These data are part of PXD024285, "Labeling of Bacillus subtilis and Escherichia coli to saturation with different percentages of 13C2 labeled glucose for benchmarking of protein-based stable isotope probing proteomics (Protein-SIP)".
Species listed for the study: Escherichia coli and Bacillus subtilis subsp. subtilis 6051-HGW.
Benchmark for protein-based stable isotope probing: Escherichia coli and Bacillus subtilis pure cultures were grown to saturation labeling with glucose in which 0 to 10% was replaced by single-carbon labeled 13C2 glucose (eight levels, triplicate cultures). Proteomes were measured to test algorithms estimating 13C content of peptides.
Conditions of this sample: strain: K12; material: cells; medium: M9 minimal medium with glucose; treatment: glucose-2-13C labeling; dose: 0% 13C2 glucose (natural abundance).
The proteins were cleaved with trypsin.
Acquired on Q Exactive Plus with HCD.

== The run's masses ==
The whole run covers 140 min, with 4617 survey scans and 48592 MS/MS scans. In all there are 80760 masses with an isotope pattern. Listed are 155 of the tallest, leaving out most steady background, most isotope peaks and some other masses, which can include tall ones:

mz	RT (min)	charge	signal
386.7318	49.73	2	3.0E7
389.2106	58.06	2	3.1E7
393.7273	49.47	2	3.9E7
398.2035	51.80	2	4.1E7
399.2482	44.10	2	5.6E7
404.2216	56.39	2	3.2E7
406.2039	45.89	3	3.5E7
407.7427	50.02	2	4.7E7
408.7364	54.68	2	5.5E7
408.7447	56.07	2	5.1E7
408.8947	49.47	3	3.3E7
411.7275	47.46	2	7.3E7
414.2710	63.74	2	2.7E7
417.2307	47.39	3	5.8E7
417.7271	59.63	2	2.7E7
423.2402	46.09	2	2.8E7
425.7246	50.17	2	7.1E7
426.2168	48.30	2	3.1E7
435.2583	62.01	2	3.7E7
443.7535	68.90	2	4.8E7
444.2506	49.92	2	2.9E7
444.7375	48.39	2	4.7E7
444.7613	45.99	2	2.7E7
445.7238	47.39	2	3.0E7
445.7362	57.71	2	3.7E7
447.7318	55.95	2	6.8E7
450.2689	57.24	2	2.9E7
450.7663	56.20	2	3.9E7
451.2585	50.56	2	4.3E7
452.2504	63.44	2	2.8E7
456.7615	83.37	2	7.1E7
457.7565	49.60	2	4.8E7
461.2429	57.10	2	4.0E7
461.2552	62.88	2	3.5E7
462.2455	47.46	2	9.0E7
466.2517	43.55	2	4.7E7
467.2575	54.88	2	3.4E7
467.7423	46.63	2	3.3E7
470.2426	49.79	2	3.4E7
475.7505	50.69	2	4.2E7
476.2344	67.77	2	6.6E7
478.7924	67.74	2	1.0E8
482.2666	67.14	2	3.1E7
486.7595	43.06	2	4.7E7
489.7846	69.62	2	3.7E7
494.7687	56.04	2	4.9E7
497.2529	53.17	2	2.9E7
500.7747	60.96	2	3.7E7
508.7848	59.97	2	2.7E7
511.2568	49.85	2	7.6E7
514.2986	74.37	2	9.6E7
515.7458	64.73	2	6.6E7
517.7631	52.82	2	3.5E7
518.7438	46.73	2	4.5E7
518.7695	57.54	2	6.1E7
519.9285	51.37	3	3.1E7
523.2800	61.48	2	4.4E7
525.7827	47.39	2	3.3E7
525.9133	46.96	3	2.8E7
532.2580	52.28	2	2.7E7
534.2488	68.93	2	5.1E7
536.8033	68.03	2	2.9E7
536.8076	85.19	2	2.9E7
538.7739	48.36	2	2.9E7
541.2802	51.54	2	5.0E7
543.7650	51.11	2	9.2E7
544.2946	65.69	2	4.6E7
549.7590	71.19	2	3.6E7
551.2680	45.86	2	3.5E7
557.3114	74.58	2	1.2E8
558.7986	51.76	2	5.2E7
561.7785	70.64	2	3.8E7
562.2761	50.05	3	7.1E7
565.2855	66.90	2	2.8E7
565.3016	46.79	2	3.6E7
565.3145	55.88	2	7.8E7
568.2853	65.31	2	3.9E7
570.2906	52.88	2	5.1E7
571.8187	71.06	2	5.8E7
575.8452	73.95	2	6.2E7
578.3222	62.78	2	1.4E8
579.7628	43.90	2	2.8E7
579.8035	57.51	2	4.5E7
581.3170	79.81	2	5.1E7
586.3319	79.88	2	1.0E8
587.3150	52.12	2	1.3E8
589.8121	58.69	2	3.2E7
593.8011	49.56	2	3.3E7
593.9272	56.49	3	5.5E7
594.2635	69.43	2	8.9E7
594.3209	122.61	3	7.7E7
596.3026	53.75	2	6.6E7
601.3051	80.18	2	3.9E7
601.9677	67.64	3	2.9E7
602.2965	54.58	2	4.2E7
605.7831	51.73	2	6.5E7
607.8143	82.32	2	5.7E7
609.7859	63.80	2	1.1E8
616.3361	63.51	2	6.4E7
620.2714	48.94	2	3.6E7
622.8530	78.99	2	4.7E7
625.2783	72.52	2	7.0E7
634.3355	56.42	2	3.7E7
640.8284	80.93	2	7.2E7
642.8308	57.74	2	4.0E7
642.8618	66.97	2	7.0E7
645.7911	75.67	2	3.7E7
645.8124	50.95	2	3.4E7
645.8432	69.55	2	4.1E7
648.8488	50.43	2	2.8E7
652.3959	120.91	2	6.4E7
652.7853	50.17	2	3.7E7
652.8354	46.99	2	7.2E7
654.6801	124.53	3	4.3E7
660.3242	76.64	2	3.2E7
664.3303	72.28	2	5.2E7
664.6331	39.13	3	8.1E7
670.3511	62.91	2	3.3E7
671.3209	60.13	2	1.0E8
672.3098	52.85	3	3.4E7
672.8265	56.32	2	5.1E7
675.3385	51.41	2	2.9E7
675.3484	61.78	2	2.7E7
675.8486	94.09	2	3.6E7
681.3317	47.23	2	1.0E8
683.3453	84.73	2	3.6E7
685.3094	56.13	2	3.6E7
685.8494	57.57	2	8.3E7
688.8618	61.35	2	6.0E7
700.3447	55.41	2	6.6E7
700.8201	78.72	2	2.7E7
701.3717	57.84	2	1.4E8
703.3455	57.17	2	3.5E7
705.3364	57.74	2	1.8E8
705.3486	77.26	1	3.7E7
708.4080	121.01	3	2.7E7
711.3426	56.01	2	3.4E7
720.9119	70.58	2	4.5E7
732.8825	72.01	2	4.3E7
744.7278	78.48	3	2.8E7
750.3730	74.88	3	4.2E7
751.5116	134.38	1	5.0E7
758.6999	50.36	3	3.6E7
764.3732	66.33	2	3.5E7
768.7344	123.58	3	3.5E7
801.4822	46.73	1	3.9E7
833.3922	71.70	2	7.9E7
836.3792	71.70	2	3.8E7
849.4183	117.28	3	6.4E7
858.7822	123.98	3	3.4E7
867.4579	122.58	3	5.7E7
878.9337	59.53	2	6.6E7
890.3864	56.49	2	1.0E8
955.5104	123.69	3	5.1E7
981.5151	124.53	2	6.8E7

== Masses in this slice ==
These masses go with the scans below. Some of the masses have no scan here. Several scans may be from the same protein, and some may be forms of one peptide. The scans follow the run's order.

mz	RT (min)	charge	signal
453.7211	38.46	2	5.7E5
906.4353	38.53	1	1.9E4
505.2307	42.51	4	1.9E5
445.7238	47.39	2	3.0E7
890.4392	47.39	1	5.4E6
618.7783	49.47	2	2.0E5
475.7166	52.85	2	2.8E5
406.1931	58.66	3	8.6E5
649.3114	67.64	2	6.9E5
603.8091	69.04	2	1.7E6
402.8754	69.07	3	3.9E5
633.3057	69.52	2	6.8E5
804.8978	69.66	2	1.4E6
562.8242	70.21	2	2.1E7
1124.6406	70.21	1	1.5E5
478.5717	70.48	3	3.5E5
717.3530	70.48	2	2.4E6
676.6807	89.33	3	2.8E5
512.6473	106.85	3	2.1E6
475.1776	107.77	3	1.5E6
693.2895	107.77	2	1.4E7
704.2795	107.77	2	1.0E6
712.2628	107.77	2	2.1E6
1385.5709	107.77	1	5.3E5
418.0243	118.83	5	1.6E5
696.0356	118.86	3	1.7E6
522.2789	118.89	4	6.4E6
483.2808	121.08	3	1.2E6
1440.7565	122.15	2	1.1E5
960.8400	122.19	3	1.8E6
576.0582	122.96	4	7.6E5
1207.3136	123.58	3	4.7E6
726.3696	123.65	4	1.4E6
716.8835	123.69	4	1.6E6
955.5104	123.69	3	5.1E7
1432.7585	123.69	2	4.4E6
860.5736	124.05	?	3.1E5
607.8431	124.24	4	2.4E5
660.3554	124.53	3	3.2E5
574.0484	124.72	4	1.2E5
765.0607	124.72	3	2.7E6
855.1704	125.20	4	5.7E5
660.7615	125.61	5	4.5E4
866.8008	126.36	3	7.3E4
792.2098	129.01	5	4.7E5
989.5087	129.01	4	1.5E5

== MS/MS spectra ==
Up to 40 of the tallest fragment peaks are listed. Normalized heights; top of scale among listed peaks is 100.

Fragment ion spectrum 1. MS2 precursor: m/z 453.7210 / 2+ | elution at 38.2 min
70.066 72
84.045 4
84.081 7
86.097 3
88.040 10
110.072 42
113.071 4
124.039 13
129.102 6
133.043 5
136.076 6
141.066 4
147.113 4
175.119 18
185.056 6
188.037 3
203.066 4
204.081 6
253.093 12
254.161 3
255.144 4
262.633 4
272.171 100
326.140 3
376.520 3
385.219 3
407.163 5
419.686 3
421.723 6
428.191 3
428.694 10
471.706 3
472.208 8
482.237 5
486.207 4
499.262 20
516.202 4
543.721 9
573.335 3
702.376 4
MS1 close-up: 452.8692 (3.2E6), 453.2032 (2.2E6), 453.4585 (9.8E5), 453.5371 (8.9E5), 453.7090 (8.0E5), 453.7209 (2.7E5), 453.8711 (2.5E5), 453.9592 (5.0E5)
Top candidate: GM(ox)EGAINAK (prob. 0.90)
Fragment annotation: {"84.05": "Imm-E-18", "84.08": "Imm-K-17", "86.10": "Imm-L/I", "129.10": "y1-18", "141.07": "b2-64", "147.11": "y1", "421.72": "prec-64^2", "573.34": "y6", "702.38": "y7"}

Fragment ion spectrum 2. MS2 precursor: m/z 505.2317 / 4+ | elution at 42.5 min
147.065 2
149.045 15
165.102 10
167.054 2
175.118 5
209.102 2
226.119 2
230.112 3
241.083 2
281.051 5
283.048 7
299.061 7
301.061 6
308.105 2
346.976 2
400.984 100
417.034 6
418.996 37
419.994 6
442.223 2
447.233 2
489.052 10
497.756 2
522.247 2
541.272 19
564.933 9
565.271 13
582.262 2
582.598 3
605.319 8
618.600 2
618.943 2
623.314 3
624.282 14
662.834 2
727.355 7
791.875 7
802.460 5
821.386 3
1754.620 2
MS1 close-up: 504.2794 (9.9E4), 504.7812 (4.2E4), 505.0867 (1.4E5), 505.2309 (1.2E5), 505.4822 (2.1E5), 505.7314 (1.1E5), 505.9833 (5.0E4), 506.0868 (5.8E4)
Top candidate: FC(cam)QEEDKSTNRPYTSR (prob. 0.99)
Fragment annotation: {"175.12": "y1", "308.11": "b2", "442.22": "y11^3", "447.23": "y7^2", "497.76": "y8^2", "541.27": "y9^2", "605.32": "y10^2", "623.31": "y5", "624.28": "y15^3", "662.83": "y11^2", "727.36": "y12^2", "791.88": "y13^2"}

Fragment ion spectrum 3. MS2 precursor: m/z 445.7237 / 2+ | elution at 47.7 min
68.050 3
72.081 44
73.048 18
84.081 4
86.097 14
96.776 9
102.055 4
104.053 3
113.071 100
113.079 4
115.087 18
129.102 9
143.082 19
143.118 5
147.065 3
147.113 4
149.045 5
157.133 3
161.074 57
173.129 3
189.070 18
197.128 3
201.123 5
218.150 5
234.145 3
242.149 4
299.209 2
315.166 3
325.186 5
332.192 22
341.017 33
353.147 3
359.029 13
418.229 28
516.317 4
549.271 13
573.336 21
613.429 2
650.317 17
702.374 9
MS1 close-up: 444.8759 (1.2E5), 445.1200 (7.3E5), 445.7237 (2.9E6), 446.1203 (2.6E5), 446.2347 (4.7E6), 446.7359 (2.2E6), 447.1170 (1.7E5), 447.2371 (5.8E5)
Compared with scan 1, the neutral mass is about 15.99 Da lighter. Shared peaks include scan 1's y1, y6 and y7.
Top candidate: GMEGAINAK (prob. 0.99)
Fragment annotation: {"84.08": "Imm-K-17", "86.10": "Imm-L/I", "102.06": "Imm-E", "104.05": "Imm-M", "129.10": "y1-18", "147.11": "y1", "161.07": "a2", "189.07": "b2", "201.12": "y2-17", "218.15": "y2", "315.17": "y3-17", "332.19": "y3", "516.32": "y5", "573.34": "y6", "702.37": "y7"}
Another precursor seems to contribute: AAVTMPSSK, charge 2, m/z 446.24; its peaks: b2 143.08, y2 234.15, b3 242.15, y4 418.23, y5 549.27, y6 650.32

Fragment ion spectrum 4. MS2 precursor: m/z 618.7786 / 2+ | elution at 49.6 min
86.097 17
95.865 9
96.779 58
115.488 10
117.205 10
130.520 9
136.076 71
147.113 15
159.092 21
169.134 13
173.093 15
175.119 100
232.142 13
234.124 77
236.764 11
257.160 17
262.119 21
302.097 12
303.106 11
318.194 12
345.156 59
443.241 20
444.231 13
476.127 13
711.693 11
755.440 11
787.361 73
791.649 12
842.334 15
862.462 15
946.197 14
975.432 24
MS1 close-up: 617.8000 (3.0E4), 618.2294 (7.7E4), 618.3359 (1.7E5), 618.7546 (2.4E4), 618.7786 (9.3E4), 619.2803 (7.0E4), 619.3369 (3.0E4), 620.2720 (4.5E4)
Top candidate: NFSTPEEQER (prob. 0.90)
Fragment annotation: {"175.12": "y1", "234.12": "a2", "262.12": "b2", "787.36": "y6", "975.43": "y8"}

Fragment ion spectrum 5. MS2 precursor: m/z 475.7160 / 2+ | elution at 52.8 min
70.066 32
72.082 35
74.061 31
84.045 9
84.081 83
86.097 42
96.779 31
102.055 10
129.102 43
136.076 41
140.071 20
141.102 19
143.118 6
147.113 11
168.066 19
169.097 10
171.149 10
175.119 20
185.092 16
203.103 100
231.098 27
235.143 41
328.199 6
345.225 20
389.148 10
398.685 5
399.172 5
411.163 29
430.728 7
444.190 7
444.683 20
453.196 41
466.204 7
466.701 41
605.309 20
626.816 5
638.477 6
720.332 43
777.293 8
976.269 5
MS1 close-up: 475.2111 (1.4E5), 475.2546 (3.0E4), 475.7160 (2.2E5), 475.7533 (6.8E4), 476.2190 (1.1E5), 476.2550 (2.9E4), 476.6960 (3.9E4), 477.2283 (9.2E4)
Top candidate: TEDEMGLR (prob. 0.99)
Fragment annotation: {"74.06": "a1", "84.05": "Imm-E-18", "86.10": "Imm-L/I", "102.06": "Imm-E", "175.12": "y1", "203.10": "a2", "231.10": "b2", "328.20": "y3-17", "345.23": "y3", "605.31": "y5", "720.33": "y6"}

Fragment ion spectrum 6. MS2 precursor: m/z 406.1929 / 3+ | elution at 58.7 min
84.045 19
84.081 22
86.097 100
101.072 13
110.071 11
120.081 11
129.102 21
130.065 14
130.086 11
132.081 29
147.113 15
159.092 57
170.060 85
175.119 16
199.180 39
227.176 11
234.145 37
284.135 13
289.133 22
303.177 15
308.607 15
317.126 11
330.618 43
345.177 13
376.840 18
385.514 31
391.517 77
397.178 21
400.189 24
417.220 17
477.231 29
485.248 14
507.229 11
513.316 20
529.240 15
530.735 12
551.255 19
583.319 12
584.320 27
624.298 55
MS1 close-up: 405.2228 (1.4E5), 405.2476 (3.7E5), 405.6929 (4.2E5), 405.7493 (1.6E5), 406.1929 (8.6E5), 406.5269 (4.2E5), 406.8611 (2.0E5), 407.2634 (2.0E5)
Top candidate: not identified

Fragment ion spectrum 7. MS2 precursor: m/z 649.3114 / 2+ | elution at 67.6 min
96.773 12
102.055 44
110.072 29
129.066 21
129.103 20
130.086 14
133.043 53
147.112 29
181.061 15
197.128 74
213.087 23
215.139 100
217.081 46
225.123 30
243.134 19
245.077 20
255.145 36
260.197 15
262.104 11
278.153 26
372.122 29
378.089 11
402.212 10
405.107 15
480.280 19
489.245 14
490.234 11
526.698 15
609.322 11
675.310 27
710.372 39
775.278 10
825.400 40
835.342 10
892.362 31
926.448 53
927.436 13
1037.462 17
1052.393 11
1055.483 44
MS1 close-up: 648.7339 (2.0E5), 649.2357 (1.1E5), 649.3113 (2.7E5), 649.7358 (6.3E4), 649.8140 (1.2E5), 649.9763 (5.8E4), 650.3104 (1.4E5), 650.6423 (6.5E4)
Top candidate: EIETDTEGYLK (prob. 0.99)
Fragment annotation: {"102.06": "a1", "129.10": "y1-18", "130.09": "y1-17", "147.11": "y1", "215.14": "a2", "217.08": "int TD", "225.12": "b2-18", "243.13": "b2", "260.20": "y2", "480.28": "y4", "609.32": "y5", "710.37": "y6", "825.40": "y7", "926.45": "y8", "1055.48": "y9"}
Another precursor seems to contribute: DEC(cam)GC(cam)GESFHV, charge 2, m/z 648.73; its peaks: b2 245.08, y2 255.15, y3 402.21, b3 405.11, y4 489.25, y6 675.31, y7 835.34, y8 892.36, y9 1052.39

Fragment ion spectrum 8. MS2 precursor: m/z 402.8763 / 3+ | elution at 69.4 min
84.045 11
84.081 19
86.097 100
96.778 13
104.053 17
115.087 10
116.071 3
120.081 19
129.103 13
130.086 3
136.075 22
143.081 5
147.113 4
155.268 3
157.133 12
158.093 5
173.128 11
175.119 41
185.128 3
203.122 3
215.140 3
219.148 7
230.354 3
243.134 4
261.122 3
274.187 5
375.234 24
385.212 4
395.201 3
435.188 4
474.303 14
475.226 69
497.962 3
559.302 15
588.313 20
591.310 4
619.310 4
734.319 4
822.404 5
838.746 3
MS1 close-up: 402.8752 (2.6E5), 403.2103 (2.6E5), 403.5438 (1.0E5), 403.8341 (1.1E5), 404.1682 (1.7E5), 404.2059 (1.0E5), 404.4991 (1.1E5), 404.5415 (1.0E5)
Top candidate: AAIEYAIANDR (prob. 0.95)
Fragment annotation: {"84.05": "Imm-E-18", "86.10": "Imm-L/I", "115.09": "a2", "136.08": "Imm-Y", "143.08": "b2", "157.13": "int AI-28", "158.09": "y1-17", "175.12": "y1", "185.13": "int AI", "215.14": "int IE-28", "243.13": "int IE", "385.21": "b4", "475.23": "y4", "588.31": "y5", "591.31": "a6", "619.31": "b6", "822.40": "y7"}

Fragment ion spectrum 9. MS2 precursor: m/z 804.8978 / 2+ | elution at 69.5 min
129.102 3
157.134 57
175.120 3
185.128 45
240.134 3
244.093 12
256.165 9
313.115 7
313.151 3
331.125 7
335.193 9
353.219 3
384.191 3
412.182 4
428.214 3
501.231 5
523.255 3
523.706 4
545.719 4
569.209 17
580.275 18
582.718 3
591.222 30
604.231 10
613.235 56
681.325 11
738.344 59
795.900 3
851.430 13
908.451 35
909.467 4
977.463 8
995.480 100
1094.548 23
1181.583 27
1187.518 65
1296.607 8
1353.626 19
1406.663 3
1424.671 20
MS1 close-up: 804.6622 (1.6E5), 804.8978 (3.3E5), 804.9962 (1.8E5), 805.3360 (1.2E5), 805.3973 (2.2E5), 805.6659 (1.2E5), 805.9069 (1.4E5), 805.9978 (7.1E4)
Top candidate: AIAGDSVSGLGTGGMSTK (prob. 0.99)
Fragment annotation: {"129.10": "y1-18", "157.13": "a2", "185.13": "b2", "244.09": "int AGD", "256.17": "b3", "331.13": "int AGDS", "335.19": "y3", "428.21": "b5", "523.26": "y5", "580.28": "y6", "681.33": "y7", "738.34": "y8", "795.90": "prec-18^2", "851.43": "y9", "908.45": "y10", "977.46": "y11-18", "995.48": "y11", "1094.55": "y12", "1181.58": "y13", "1296.61": "y14", "1353.63": "y15", "1406.66": "y16-18", "1424.67": "y16"}

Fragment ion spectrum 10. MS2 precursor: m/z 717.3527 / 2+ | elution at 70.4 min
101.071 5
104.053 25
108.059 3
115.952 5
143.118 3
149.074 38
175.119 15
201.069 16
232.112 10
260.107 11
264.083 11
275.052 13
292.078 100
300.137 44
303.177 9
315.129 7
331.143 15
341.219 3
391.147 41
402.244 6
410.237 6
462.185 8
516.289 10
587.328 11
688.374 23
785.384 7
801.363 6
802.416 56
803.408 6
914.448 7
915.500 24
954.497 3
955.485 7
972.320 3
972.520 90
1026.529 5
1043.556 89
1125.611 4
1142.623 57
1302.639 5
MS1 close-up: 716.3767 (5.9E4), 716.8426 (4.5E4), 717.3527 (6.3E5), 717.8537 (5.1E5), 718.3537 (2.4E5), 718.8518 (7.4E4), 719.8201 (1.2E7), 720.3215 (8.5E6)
Top candidate: MC(cam)VAGLNTANVQR (prob. 0.99)
Fragment annotation: {"101.07": "Imm-Q", "104.05": "Imm-M", "175.12": "y1", "232.11": "int C(cam)V-28", "260.11": "int C(cam)V", "264.08": "a2", "292.08": "b2", "303.18": "y2", "331.14": "int C(cam)VA", "341.22": "int VAGL", "391.15": "b3", "402.24": "y3", "462.19": "b4", "516.29": "y4", "587.33": "y5", "688.37": "y6", "785.38": "y7-17", "802.42": "y7", "915.50": "y8", "972.52": "y9", "1026.53": "y10-17", "1043.56": "y10", "1142.62": "y11"}

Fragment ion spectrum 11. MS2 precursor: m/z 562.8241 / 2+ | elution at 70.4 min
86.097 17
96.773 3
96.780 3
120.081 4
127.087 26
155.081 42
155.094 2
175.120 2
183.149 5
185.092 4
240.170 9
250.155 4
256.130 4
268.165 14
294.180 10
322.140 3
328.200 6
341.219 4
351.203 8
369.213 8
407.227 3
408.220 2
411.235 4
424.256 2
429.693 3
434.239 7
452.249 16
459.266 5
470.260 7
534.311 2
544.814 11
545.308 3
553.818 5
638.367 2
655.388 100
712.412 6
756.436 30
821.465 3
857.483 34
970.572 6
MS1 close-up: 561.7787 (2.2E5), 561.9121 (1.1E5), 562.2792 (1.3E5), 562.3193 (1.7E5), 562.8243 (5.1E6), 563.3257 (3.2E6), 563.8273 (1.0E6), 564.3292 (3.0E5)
Top candidate: GPLTTPVGGGIR (prob. 0.99)
Fragment annotation: {"86.10": "Imm-L/I", "127.09": "a2", "155.08": "b2", "175.12": "y1", "240.17": "a3", "250.16": "b3-18", "268.17": "b3", "328.20": "y7^2", "341.22": "a4", "351.20": "b4-18", "369.21": "b4", "452.25": "b5-18", "459.27": "y5", "470.26": "b5", "534.31": "y11^2", "553.82": "prec-18^2", "638.37": "y7-17", "655.39": "y7", "756.44": "y8", "857.48": "y9", "970.57": "y10"}

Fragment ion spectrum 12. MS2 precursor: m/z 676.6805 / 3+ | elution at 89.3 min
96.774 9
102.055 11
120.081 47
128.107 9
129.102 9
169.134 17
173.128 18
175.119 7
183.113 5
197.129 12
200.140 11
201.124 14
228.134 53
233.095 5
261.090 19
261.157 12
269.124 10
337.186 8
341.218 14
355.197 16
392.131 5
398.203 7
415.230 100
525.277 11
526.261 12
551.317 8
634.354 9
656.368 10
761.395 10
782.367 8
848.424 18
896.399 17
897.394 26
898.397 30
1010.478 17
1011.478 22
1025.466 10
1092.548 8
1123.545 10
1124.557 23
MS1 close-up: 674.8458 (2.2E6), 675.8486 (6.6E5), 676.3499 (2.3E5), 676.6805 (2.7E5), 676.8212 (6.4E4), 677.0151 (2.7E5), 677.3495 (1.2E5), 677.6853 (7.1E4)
Top candidate: VTPVGTPVTEEDFLQPGNK (prob. 0.60)
Fragment annotation: {"102.06": "Imm-E", "120.08": "Imm-F", "129.10": "y1-18", "173.13": "a2", "183.11": "b2-18", "201.12": "b2", "261.16": "y2", "269.12": "int PGN", "355.20": "int TPVG", "398.20": "y4-17", "415.23": "y4", "526.26": "y5-17", "551.32": "int PVGTPV", "634.35": "b7-18", "656.37": "y6", "1092.55": "b11-18"}

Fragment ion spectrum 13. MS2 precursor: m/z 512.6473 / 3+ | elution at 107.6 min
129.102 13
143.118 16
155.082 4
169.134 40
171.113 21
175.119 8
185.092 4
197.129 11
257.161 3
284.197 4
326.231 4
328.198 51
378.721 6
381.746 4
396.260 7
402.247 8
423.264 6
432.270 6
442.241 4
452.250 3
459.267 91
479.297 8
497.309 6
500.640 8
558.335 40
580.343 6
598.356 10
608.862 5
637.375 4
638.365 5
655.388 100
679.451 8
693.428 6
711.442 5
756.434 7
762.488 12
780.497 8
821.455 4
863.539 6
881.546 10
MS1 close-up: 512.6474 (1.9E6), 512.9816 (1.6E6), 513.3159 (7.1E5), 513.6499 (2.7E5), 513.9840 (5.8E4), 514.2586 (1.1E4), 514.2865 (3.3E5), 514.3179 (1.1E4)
Against scan 11, this peptide measures about 411.29 Da heavier. Recurring here: scan 11's y1, y5, y7, y7^2 and y8. Shifted by that mass: scan 11's b3 to 679.45 (b7 here), b4 to 780.50 (b8 here), b5 to 881.55 (b9 here).
Top candidate: VAIKGPLTTPVGGGIR (prob. 0.99)
Fragment annotation: {"143.12": "a2", "155.08": "int GP", "169.13": "int PV-28", "171.11": "b2", "175.12": "y1", "197.13": "int PV", "284.20": "b3", "328.20": "y7^2", "378.72": "y8^2", "381.75": "b8-18^2", "396.26": "int IKGP", "402.25": "y4", "432.27": "b9-18^2", "442.24": "y5-17", "459.27": "y5", "558.34": "y6", "638.37": "y7-17", "655.39": "y7", "679.45": "b7", "756.43": "y8", "762.49": "b8-18", "780.50": "b8", "863.54": "b9-18", "881.55": "b9"}

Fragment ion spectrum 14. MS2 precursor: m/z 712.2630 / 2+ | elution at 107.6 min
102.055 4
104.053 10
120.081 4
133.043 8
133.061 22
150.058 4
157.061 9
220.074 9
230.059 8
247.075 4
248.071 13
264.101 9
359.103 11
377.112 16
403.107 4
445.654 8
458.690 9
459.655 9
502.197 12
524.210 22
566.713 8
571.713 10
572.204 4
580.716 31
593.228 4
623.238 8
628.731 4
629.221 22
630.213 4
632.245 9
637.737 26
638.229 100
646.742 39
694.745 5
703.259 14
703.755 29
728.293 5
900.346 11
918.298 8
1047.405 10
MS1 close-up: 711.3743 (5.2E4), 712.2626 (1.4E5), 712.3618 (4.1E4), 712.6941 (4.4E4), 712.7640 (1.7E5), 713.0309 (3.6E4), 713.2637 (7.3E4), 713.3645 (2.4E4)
Top candidate: C(cam)SEFGDAIIENM, carrying a calcium ion in place of two protons (+37.947 Da) at an undetermined site (prob. 0.90)
Fragment annotation: {"102.06": "Imm-E", "104.05": "Imm-M", "120.08": "Imm-F", "133.04": "a1", "150.06": "y1", "220.07": "a2", "230.06": "b2-18", "247.08": "y2-17", "248.07": "b2", "264.10": "y2", "359.10": "b3-18", "377.11": "b3", "703.26": "prec-18^2", "703.76": "prec-17^2", "900.35": "y8", "918.30": "b8", "1047.41": "y9"}

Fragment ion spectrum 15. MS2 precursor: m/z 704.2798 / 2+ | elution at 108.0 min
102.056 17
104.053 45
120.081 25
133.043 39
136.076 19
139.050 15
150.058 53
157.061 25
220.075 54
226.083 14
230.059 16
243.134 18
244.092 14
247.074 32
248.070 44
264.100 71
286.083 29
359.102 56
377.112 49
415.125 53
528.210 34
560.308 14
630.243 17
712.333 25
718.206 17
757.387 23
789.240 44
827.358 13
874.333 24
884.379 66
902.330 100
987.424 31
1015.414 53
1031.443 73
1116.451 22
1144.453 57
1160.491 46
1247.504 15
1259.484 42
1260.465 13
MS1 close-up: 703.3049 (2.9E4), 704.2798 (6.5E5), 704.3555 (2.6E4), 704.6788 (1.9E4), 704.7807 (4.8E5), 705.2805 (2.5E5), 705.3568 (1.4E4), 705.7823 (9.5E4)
Relative to scan 14, the neutral mass is about 15.97 Da lighter. The peaks in common include scan 14's b2, b3, y1 and y2. Moved by the same mass: that scan's y8 to 884.38, y9 to 1031.44.
Top candidate: C(cam)SEFGDAIIENM with a sodium ion in place of a proton (+21.982 Da); the site is not settled (prob. 0.90)
Fragment annotation: {"102.06": "Imm-E", "104.05": "Imm-M", "120.08": "Imm-F", "133.04": "a1", "150.06": "y1", "220.08": "a2", "230.06": "b2-18", "244.09": "int GDA", "247.07": "y2-17", "248.07": "b2", "264.10": "y2", "359.10": "b3-18", "377.11": "b3", "415.13": "y3", "528.21": "y4", "712.33": "y6", "827.36": "y7", "884.38": "y8", "1031.44": "y9", "1144.45": "b10", "1160.49": "y10"}

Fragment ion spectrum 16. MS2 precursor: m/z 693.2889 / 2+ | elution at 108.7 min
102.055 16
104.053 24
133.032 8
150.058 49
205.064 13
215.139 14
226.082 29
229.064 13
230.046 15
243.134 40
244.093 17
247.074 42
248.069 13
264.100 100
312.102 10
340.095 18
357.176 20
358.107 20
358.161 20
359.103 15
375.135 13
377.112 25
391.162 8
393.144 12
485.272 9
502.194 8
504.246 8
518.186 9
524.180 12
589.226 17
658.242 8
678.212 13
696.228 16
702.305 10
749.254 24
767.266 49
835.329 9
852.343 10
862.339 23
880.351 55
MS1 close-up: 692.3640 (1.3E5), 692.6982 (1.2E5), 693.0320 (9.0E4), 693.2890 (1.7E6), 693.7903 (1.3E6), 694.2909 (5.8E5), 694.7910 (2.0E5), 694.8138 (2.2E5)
Relative to scan 15, the neutral mass is about 21.98 Da lighter. Recurring here: that scan's b2, b3, y1 and y2. Moved by the same mass: that scan's y3 to 393.14.
Top candidate: C(cam)SEFGDAIIENM (prob. 0.99)
Fragment annotation: {"102.06": "Imm-E", "104.05": "Imm-M", "150.06": "y1", "215.14": "int IE-28", "226.08": "int EN-18", "243.13": "int IE", "244.09": "int EN", "247.07": "y2-17", "248.07": "b2", "264.10": "y2", "357.18": "int IEN", "359.10": "b3-18", "375.14": "y3-18", "377.11": "b3", "391.16": "int FGDA", "393.14": "y3", "524.18": "b4", "678.21": "b6-18", "696.23": "b6", "749.25": "b7-18", "767.27": "b7", "862.34": "b8-18", "880.35": "b8"}

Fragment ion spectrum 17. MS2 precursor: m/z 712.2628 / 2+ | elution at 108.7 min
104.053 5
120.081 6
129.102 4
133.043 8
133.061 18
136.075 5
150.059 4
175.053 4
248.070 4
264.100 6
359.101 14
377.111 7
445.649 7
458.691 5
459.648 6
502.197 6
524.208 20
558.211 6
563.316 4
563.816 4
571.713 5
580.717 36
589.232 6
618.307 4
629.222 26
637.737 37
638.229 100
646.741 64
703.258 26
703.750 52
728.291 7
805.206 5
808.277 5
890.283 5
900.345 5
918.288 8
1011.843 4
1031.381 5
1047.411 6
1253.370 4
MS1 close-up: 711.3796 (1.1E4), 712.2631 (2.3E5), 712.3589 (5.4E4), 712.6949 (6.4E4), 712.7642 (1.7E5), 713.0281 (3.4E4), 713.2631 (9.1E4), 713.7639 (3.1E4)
Same precursor as scan 14. Recurring here: that scan's b2, b3, b8, y1, y2, y8 and y9.
Top candidate: C(cam)SEFGDAIIENM with a calcium ion in place of two protons (+37.947 Da) (unlocalised) (prob. 0.75)
Fragment annotation: {"104.05": "Imm-M", "120.08": "Imm-F", "133.04": "a1", "150.06": "y1", "248.07": "b2", "264.10": "y2", "359.10": "b3-18", "377.11": "b3", "703.26": "prec-18^2", "703.75": "prec-17^2", "805.21": "b7", "900.35": "y8", "918.29": "b8", "1031.38": "b9", "1047.41": "y9"}

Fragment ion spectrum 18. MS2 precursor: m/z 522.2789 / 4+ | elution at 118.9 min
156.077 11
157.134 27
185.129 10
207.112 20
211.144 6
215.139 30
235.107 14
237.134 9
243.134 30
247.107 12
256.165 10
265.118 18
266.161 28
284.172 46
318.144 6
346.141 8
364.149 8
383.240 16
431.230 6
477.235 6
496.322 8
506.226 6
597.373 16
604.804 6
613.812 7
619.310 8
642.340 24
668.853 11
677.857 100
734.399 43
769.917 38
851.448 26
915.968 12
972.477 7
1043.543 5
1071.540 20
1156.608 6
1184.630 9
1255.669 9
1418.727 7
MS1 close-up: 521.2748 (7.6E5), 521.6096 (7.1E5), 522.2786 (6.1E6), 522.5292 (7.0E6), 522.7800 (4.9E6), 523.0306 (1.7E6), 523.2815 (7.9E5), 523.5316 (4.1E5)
Top candidate: AAIEYAIANDRDSVTLVHK (prob. 0.99)
Fragment annotation: {"157.13": "int AI-28", "185.13": "int AI", "207.11": "int YA-28", "215.14": "int TL", "235.11": "int YA", "237.13": "int VH", "243.13": "int IE", "256.17": "b3", "266.16": "y2-18", "284.17": "y2", "346.14": "int EYA-18", "364.15": "int EYA", "383.24": "y3", "477.24": "int AIEY", "496.32": "y4", "597.37": "y5", "619.31": "b6", "642.34": "y11^2", "668.85": "y12-18^2", "677.86": "y12^2", "734.40": "y13^2", "769.92": "y14^2", "851.45": "y15^2", "915.97": "y16^2", "1043.54": "prec^2"}

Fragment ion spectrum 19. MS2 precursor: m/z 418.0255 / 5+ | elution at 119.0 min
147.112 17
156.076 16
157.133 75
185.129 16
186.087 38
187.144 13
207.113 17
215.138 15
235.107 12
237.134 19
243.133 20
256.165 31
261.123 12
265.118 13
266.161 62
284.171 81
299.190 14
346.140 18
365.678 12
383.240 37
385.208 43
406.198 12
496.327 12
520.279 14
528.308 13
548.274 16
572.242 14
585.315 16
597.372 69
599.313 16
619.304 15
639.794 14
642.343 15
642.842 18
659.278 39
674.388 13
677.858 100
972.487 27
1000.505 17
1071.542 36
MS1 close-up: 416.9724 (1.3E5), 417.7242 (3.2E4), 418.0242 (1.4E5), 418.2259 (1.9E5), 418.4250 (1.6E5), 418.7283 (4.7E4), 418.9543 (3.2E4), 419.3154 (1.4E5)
The same neutral mass as scan 18, at another charge and at about the same time. Shared peaks include scan 18's b3, b6, y2, y3, y4, y5, y11^2 and y12^2.
Top candidate: AAIEYAIANDRDSVTLVHK (prob. 0.99)
Fragment annotation: {"147.11": "y1", "157.13": "int AI-28", "185.13": "int AI", "186.09": "int AN", "187.14": "int TL-28", "207.11": "int YA-28", "215.14": "int TL", "235.11": "int YA", "237.13": "int VH", "243.13": "int IE", "256.17": "b3", "266.16": "y2-18", "284.17": "y2", "299.19": "y5^2", "383.24": "y3", "385.21": "b4", "406.20": "int IEY", "496.33": "y4", "520.28": "a5", "548.27": "b5", "585.32": "y10^2", "597.37": "y5", "619.30": "b6", "642.34": "y11^2", "642.84": "y11^2+i", "677.86": "y12^2"}

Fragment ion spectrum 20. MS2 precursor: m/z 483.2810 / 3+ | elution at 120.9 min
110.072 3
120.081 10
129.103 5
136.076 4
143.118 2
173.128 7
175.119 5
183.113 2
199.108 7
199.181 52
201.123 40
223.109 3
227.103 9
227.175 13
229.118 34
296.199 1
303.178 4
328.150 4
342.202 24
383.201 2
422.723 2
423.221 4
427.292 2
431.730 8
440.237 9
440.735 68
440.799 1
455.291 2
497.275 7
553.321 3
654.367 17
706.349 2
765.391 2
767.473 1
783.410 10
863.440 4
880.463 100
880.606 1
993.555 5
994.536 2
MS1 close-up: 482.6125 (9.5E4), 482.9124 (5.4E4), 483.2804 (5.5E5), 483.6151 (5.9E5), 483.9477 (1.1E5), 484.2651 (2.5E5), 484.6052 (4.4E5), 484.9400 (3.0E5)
Top candidate: ILDIIPETLHQR (prob. 0.99)
Fragment annotation: {"110.07": "Imm-H", "175.12": "y1", "199.11": "int PE-28", "199.18": "a2", "201.12": "int LD-28", "227.10": "int PE", "227.18": "b2", "229.12": "int LD", "303.18": "y2", "328.15": "int PET", "342.20": "b3", "383.20": "y6-18^2", "427.29": "a4", "431.73": "y7-18^2", "440.24": "y3", "440.74": "y7^2", "455.29": "b4", "497.28": "y8^2", "553.32": "y4", "654.37": "y5", "706.35": "int PETLHQ", "783.41": "y6", "863.44": "y7-17", "880.46": "y7", "993.56": "y8"}

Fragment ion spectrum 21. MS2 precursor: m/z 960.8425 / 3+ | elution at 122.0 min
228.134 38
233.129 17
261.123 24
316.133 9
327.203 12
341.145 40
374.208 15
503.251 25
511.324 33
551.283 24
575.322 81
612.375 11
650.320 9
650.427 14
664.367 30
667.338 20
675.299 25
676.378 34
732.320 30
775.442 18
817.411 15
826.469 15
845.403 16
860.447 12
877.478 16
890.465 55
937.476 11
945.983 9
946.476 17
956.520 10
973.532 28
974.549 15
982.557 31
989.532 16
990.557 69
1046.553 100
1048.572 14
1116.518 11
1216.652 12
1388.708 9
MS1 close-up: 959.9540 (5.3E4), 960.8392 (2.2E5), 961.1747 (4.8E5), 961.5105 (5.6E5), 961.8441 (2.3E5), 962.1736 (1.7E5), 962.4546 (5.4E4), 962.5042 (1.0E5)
Top candidate: LNVPENPIIPYIEGDGIGVDVTPAM(ox)LK (prob. 0.99)
Fragment annotation: {"228.13": "b2", "233.13": "int PY-28", "261.12": "int PY", "316.13": "int PAM(ox)", "327.20": "b3", "341.15": "int PEN", "374.21": "int IPY", "503.25": "int PYIE", "511.32": "y5-64", "551.28": "int PENPI", "575.32": "y5", "612.38": "y6-64", "650.32": "b6-17", "664.37": "int PENPII", "667.34": "b6", "675.30": "int PYIEGD", "676.38": "y6", "775.44": "y7", "826.47": "y8-64", "860.45": "b8-17", "877.48": "b8", "890.47": "y8", "937.48": "y18-17^2", "945.98": "y18^2", "973.53": "b9-17", "982.56": "y10-64", "989.53": "y9", "990.56": "b9", "1046.55": "y10", "1216.65": "y12", "1388.71": "y14"}

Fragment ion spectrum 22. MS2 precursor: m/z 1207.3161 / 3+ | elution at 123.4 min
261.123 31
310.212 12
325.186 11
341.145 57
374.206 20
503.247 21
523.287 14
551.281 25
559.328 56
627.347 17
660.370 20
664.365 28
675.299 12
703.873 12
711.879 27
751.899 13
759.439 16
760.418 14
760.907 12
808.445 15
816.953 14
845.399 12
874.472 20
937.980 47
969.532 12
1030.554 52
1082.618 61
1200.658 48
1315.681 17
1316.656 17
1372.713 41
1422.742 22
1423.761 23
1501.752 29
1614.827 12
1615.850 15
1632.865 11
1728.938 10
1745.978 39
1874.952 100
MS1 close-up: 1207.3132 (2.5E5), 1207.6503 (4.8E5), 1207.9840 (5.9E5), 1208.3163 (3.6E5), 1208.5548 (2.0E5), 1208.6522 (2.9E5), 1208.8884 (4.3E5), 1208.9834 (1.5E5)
Top candidate: ITLQN(deam)GKLNVPENPIIPYIEGDGIGVDVTPAMLK (prob. 0.45) or ITLQNGKLN(deam)VPENPIIPYIEGDGIGVDVTPAMLK (prob. 0.35)
The peaks do not settle the modification site.
Fragment annotation under the best match: {"261.12": "int PY", "310.21": "b3-18", "325.19": "int NPI", "341.15": "int PEN", "374.21": "y3-17", "503.25": "int PYIE", "551.28": "int PENPI", "559.33": "y5", "660.37": "y6", "664.37": "int PENPII", "675.30": "int PYIEGD", "711.88": "b13^2", "751.90": "b14-17^2", "759.44": "y7", "760.42": "b14^2", "808.45": "b15-17^2", "816.95": "b15^2", "874.47": "y8", "937.98": "y18^2", "1030.55": "y10", "1082.62": "b10", "1200.66": "y12", "1315.68": "y13", "1372.71": "y14", "1422.74": "b13", "1423.76": "y27-18^2", "1501.75": "y15", "1614.83": "y16", "1615.85": "b15-17", "1632.87": "b15", "1728.94": "b16-17", "1745.98": "b16", "1874.95": "y18"}

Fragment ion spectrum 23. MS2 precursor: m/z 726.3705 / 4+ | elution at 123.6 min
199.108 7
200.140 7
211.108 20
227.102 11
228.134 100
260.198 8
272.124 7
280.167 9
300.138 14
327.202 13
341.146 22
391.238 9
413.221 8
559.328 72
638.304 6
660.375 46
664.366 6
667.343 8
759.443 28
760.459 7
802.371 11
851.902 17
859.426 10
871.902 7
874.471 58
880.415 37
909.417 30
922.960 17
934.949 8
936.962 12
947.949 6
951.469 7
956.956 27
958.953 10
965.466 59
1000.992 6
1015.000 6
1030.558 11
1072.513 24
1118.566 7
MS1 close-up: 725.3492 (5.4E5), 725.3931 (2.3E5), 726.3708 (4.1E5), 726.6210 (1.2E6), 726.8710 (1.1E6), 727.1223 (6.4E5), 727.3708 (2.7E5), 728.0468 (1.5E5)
Top candidate: LNVPENPIIPYIEGDGIGVDVTPAMLK and a calcium ion in place of two protons (+37.947 Da), position not fixed by the fragments (prob. 0.40)
Fragment annotation: {"199.11": "int TP", "200.14": "a2", "211.11": "b2-17", "227.10": "int PE", "228.13": "b2", "260.20": "y2", "272.12": "int GVD", "280.17": "y5^2", "300.14": "int PAM", "327.20": "b3", "341.15": "int PEN", "391.24": "y3", "413.22": "int PAML", "559.33": "y5", "660.38": "y6", "664.37": "int PENPII", "667.34": "b6", "759.44": "y7", "874.47": "y8", "947.95": "y18-18^2", "956.96": "y18^2", "1030.56": "y10", "1118.57": "y21^2"}

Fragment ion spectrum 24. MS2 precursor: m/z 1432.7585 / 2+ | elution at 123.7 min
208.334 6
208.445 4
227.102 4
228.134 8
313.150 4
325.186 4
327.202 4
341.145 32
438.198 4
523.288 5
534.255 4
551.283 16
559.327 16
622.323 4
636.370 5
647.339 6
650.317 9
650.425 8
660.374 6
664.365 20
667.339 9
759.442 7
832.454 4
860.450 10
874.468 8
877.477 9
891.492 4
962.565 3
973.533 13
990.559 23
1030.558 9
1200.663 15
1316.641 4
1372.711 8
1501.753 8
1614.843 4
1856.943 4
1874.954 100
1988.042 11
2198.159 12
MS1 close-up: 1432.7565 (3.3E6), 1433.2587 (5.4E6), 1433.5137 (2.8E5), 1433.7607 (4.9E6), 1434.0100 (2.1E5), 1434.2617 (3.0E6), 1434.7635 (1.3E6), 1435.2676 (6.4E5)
Against scan 21, this peptide measures about 16.00 Da lighter. Shared peaks include scan 21's b2, b3, b6, b8 and b9. Moved by the same mass: that scan's y5 to 559.33, y6 to 660.37, y7 to 759.44, y8 to 874.47, y9 to 973.53.
Top candidate: LNVPENPIIPYIEGDGIGVDVTPAMLK (prob. 0.99)
Fragment annotation: {"227.10": "int PE", "228.13": "b2", "325.19": "int NPI", "327.20": "b3", "341.15": "int PEN", "438.20": "int PENP", "551.28": "int PENPI", "559.33": "y5", "650.32": "b6-17", "660.37": "y6", "664.37": "int PENPII", "667.34": "b6", "759.44": "y7", "860.45": "b8-17", "874.47": "y8", "877.48": "b8", "962.57": "a9", "973.53": "y9", "990.56": "b9", "1030.56": "y10", "1200.66": "y12", "1372.71": "y14", "1501.75": "y15", "1614.84": "y16", "1856.94": "y18-18", "1874.95": "y18", "1988.04": "y19", "2198.16": "y21"}

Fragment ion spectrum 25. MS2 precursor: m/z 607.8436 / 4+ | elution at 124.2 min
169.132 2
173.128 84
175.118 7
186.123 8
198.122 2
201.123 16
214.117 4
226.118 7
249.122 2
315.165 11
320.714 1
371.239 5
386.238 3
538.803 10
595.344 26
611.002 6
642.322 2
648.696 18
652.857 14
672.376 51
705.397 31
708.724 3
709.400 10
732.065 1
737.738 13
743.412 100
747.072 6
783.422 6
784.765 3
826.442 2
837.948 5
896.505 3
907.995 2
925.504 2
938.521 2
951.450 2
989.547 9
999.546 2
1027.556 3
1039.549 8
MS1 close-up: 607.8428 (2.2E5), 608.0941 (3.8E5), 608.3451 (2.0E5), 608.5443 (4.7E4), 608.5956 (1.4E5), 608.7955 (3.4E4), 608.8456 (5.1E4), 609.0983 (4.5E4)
Top candidate: SLNVALRQELDLYIC(cam)LRPVR (prob. 0.99)
Fragment annotation: {"173.13": "a2", "175.12": "y1", "186.12": "y3^2", "201.12": "b2", "214.12": "int NV", "315.17": "b3", "320.71": "y5^2", "371.24": "y3", "538.80": "y8^2", "595.34": "y9^2", "611.00": "y14^3", "648.70": "y15^3", "652.86": "y10^2", "672.38": "y16^3", "705.40": "y17^3", "709.40": "y11^2", "743.41": "y18^3", "783.42": "y6-17", "837.95": "y13^2", "896.51": "y7-17", "999.55": "y16-17^2"}

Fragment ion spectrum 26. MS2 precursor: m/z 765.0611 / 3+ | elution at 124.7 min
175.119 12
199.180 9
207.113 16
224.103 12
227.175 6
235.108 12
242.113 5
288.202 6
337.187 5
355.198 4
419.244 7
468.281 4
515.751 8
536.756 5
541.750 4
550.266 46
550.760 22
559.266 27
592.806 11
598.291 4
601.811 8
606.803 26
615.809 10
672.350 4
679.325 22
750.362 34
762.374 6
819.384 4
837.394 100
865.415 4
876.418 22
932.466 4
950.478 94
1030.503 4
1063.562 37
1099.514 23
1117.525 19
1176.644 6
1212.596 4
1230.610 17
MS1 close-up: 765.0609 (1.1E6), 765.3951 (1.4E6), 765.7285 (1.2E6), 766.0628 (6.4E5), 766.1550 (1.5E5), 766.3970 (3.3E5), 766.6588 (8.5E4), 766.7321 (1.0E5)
Top candidate: YAGQDKVNPGSIILSAEMMLR (prob. 0.99)
Fragment annotation: {"175.12": "y1", "199.18": "int II-28", "207.11": "a2", "224.10": "int PGS-18", "227.18": "int II", "235.11": "b2", "242.11": "int PGS", "288.20": "y2", "355.20": "int PGSI", "419.24": "y3", "468.28": "int PGSII", "515.75": "b10^2", "550.27": "b11-18^2", "559.27": "b11^2", "606.80": "b12-18^2", "615.81": "b12^2", "672.35": "b13^2", "679.33": "y5", "750.36": "y6", "762.37": "b7", "819.38": "y7-18", "837.39": "y7", "876.42": "b8", "932.47": "y8-18", "950.48": "y8", "1063.56": "y9", "1099.51": "b11-18", "1117.53": "b11", "1176.64": "y10", "1212.60": "b12-18", "1230.61": "b12"}

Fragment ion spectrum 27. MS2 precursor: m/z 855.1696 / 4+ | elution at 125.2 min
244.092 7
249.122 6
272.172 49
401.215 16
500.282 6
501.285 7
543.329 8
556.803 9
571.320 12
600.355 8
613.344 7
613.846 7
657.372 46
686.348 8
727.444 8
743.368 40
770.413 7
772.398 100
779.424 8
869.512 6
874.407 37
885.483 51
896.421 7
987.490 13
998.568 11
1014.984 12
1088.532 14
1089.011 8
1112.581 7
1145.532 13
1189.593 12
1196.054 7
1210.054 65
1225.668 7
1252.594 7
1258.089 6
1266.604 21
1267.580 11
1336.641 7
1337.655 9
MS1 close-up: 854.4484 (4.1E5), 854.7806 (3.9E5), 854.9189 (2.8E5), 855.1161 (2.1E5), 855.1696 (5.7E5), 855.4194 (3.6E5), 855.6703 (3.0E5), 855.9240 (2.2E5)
Top candidate: FTEGAFKDWGYQLAREEFGGELIDGGPWLK picked at isotope +1 (prob. 0.90)
Fragment annotation: {"244.09": "int GGE", "249.12": "b2", "272.17": "y4^2", "543.33": "y4", "600.36": "y5", "657.37": "y6", "686.35": "y13-17^2", "772.40": "y7", "885.48": "y8", "896.42": "b8", "998.57": "y9", "1014.98": "b17^2", "1088.53": "b18^2", "1145.53": "b20^2", "1210.05": "b21^2", "1252.59": "y22-17^2", "1258.09": "b22-17^2", "1266.60": "b22^2"}

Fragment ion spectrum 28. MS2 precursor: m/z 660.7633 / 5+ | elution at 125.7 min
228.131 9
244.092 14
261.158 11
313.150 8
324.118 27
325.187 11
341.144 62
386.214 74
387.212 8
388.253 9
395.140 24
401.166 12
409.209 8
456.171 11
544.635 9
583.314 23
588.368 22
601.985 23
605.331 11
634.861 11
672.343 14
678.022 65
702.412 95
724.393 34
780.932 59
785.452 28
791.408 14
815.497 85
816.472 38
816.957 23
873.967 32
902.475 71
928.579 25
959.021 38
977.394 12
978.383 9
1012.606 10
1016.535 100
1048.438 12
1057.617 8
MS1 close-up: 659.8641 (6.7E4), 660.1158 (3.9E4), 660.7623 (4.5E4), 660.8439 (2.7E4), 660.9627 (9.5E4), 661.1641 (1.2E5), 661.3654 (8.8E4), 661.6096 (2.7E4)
Top candidate: none found

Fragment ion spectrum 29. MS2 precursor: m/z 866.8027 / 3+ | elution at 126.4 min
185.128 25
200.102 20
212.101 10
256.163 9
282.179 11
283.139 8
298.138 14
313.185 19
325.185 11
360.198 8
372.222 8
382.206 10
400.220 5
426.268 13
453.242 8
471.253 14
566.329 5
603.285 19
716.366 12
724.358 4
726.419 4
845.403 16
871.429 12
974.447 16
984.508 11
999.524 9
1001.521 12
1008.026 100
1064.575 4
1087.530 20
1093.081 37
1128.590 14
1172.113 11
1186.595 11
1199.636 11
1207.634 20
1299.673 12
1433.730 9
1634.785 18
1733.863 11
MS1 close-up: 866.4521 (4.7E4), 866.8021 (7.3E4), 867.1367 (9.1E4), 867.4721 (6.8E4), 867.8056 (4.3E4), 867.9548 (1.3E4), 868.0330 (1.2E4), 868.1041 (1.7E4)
Top candidate: AIASAGLPALVSNSFSKIFSLYGER (prob. 0.99)
Fragment annotation: {"185.13": "b2", "256.16": "b3", "282.18": "int LPA", "325.19": "b4-18", "453.24": "b6-18", "471.25": "b6", "566.33": "b7-18", "724.36": "y6", "871.43": "y7", "984.51": "y8", "999.52": "y18-17^2", "1008.03": "y18^2", "1064.58": "y19^2", "1093.08": "y20^2", "1128.59": "y21^2", "1172.11": "y22^2", "1199.64": "y10", "1207.63": "y23^2", "1433.73": "y12", "1733.86": "y15"}

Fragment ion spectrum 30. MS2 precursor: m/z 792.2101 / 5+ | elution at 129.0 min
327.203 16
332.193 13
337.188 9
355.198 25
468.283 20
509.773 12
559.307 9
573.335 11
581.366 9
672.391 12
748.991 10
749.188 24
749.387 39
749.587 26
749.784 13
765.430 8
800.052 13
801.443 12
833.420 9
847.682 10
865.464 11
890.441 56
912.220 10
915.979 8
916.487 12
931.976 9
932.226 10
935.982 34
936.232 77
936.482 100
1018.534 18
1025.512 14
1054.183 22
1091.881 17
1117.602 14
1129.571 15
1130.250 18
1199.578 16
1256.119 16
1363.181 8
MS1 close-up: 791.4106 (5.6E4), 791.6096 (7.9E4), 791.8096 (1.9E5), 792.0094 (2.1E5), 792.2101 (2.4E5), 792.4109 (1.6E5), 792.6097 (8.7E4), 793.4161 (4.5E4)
Top candidate: VNPGSIILSAEMMLRHMGWTEAADLIVKGMEGAINAK picked at isotope +3 (prob. 0.90)
Fragment annotation: {"332.19": "y3", "355.20": "int PGSI", "468.28": "int PGSII", "509.77": "y10^2", "559.31": "y11^2", "573.34": "y6", "581.37": "int PGSIIL", "672.39": "y13^2", "748.99": "y35^5", "749.19": "y35^5+i", "749.39": "y35^5+2i", "749.59": "y35^5+3i", "765.43": "y15^2", "833.42": "y8", "865.46": "y17^2", "890.44": "y9", "915.98": "y18^2", "916.49": "y18^2+i", "931.98": "b17-18^2", "1018.53": "y10", "1054.18": "y29^3", "1091.88": "y30^3", "1117.60": "y11", "1129.57": "y31^3", "1363.18": "y25-17^2"}

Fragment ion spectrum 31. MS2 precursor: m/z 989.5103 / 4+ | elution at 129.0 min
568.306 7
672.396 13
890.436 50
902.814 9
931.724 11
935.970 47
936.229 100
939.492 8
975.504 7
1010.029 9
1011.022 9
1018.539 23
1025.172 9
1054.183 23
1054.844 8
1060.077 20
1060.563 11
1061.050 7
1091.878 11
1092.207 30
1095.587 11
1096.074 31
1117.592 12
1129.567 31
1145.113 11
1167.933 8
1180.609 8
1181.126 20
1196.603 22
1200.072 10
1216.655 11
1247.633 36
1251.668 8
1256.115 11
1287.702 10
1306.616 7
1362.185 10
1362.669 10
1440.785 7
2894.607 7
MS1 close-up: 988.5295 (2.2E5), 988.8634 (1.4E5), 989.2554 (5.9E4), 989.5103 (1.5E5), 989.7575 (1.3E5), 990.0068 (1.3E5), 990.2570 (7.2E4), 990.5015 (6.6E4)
Top candidate: VNPGSIILSAEMMLRHMGWTEAADLIVKGMEGAINAK picked at isotope +1 (prob. 0.90)
Fragment annotation: {"568.31": "b6", "672.40": "y13^2", "890.44": "y9", "1018.54": "y10", "1025.17": "y28^3", "1054.18": "y29^3", "1091.88": "y30^3", "1092.21": "y30^3+i", "1117.59": "y11", "1129.57": "y31^3", "1247.63": "y35^3", "1362.67": "b25^2", "1440.79": "y14-18"}

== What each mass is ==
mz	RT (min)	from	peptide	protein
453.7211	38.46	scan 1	GM(ox)EGAINAK	icd
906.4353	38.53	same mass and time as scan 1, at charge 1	GM(ox)EGAINAK	icd
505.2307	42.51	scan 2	FC(cam)QEEDKSTNRPYTSR	fbp
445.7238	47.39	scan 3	GMEGAINAK	icd
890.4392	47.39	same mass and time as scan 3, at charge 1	GMEGAINAK	icd
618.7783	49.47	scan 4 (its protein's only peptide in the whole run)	NFSTPEEQER	tatD (rests on one peptide)
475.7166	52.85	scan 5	TEDEMGLR	miaB
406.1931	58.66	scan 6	unknown	-
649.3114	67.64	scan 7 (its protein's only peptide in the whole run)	EIETDTEGYLK	tusE (rests on one peptide)
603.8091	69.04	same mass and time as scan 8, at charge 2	AAIEYAIANDR	icd
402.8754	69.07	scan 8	AAIEYAIANDR	icd
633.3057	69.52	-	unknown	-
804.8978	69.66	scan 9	AIAGDSVSGLGTGGMSTK	proB
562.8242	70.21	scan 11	GPLTTPVGGGIR	icd
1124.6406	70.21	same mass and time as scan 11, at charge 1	GPLTTPVGGGIR	icd
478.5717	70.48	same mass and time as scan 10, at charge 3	MC(cam)VAGLNTANVQR	tyrB
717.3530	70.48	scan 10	MC(cam)VAGLNTANVQR	tyrB
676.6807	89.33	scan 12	VTPVGTPVTEEDFLQPGNK (uncertain)	fbp, if the peptide is right
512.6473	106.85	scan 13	VAIKGPLTTPVGGGIR	icd
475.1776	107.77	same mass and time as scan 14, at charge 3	C(cam)SEFGDAIIENM plus a calcium ion in place of two protons (+37.947 Da), site not determined	icd
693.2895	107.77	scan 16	C(cam)SEFGDAIIENM	icd
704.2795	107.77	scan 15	C(cam)SEFGDAIIENM + a sodium ion in place of a proton (+21.982 Da) (site open)	icd
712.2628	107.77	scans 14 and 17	C(cam)SEFGDAIIENM and a calcium ion in place of two protons (+37.947 Da), position not fixed by the fragments	icd
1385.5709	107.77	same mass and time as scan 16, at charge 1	C(cam)SEFGDAIIENM	icd
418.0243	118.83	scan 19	AAIEYAIANDRDSVTLVHK	icd
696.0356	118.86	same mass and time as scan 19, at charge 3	AAIEYAIANDRDSVTLVHK	icd
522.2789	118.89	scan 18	AAIEYAIANDRDSVTLVHK	icd
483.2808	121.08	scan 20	ILDIIPETLHQR	fbp
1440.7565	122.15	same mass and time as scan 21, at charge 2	LNVPENPIIPYIEGDGIGVDVTPAM(ox)LK	icd
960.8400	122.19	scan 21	LNVPENPIIPYIEGDGIGVDVTPAM(ox)LK	icd
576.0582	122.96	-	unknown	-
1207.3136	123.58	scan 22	ITLQN(deam)GKLNVPENPIIPYIEGDGIGVDVTPAMLK (only a guess)	icd, if the peptide is right
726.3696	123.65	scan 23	LNVPENPIIPYIEGDGIGVDVTPAMLK plus a calcium ion in place of two protons (+37.947 Da), site not determined (only a guess)	icd, if the peptide is right
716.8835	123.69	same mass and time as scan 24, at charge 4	LNVPENPIIPYIEGDGIGVDVTPAMLK	icd
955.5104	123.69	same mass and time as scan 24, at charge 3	LNVPENPIIPYIEGDGIGVDVTPAMLK	icd
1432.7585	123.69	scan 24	LNVPENPIIPYIEGDGIGVDVTPAMLK	icd
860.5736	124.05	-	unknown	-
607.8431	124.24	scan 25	SLNVALRQELDLYIC(cam)LRPVR	icd
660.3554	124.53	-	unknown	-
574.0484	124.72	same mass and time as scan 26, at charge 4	YAGQDKVNPGSIILSAEMMLR	icd
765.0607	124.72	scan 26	YAGQDKVNPGSIILSAEMMLR	icd
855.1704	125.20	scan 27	FTEGAFKDWGYQLAREEFGGELIDGGPWLK picked at isotope +1	-
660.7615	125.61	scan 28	unknown	-
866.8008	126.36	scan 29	AIASAGLPALVSNSFSKIFSLYGER	tyrB
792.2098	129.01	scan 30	VNPGSIILSAEMMLRHMGWTEAADLIVKGMEGAINAK picked at isotope +3	icd
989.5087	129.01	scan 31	VNPGSIILSAEMMLRHMGWTEAADLIVKGMEGAINAK picked at isotope +1	icd

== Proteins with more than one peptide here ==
- Scans 1, 3, 8, 11, 13, 14, 15, 16, 18, 19, 21, 24, 25, 26, 30 and 31: 10 peptides of Isocitrate dehydrogenase [NADP] (icd, P08200). These scans cover residues 21-47, 97-132, 212-230, 345-387 and 405-416 of its 416 residues. Scans 17, 22 and 23 may belong here too.
- Scans 2 and 20: 2 peptides of Fructose-1,6-bisphosphatase class 1 (fbp, Q8XCF0). These scans cover residues 223-238 and 297-308 of its 332 residues. Scan 12 may belong here too.
- Scans 10 and 29: 2 peptides of Aromatic-amino-acid aminotransferase (tyrB, P04693). These scans cover residues 231-255 and 376-388 of its 397 residues.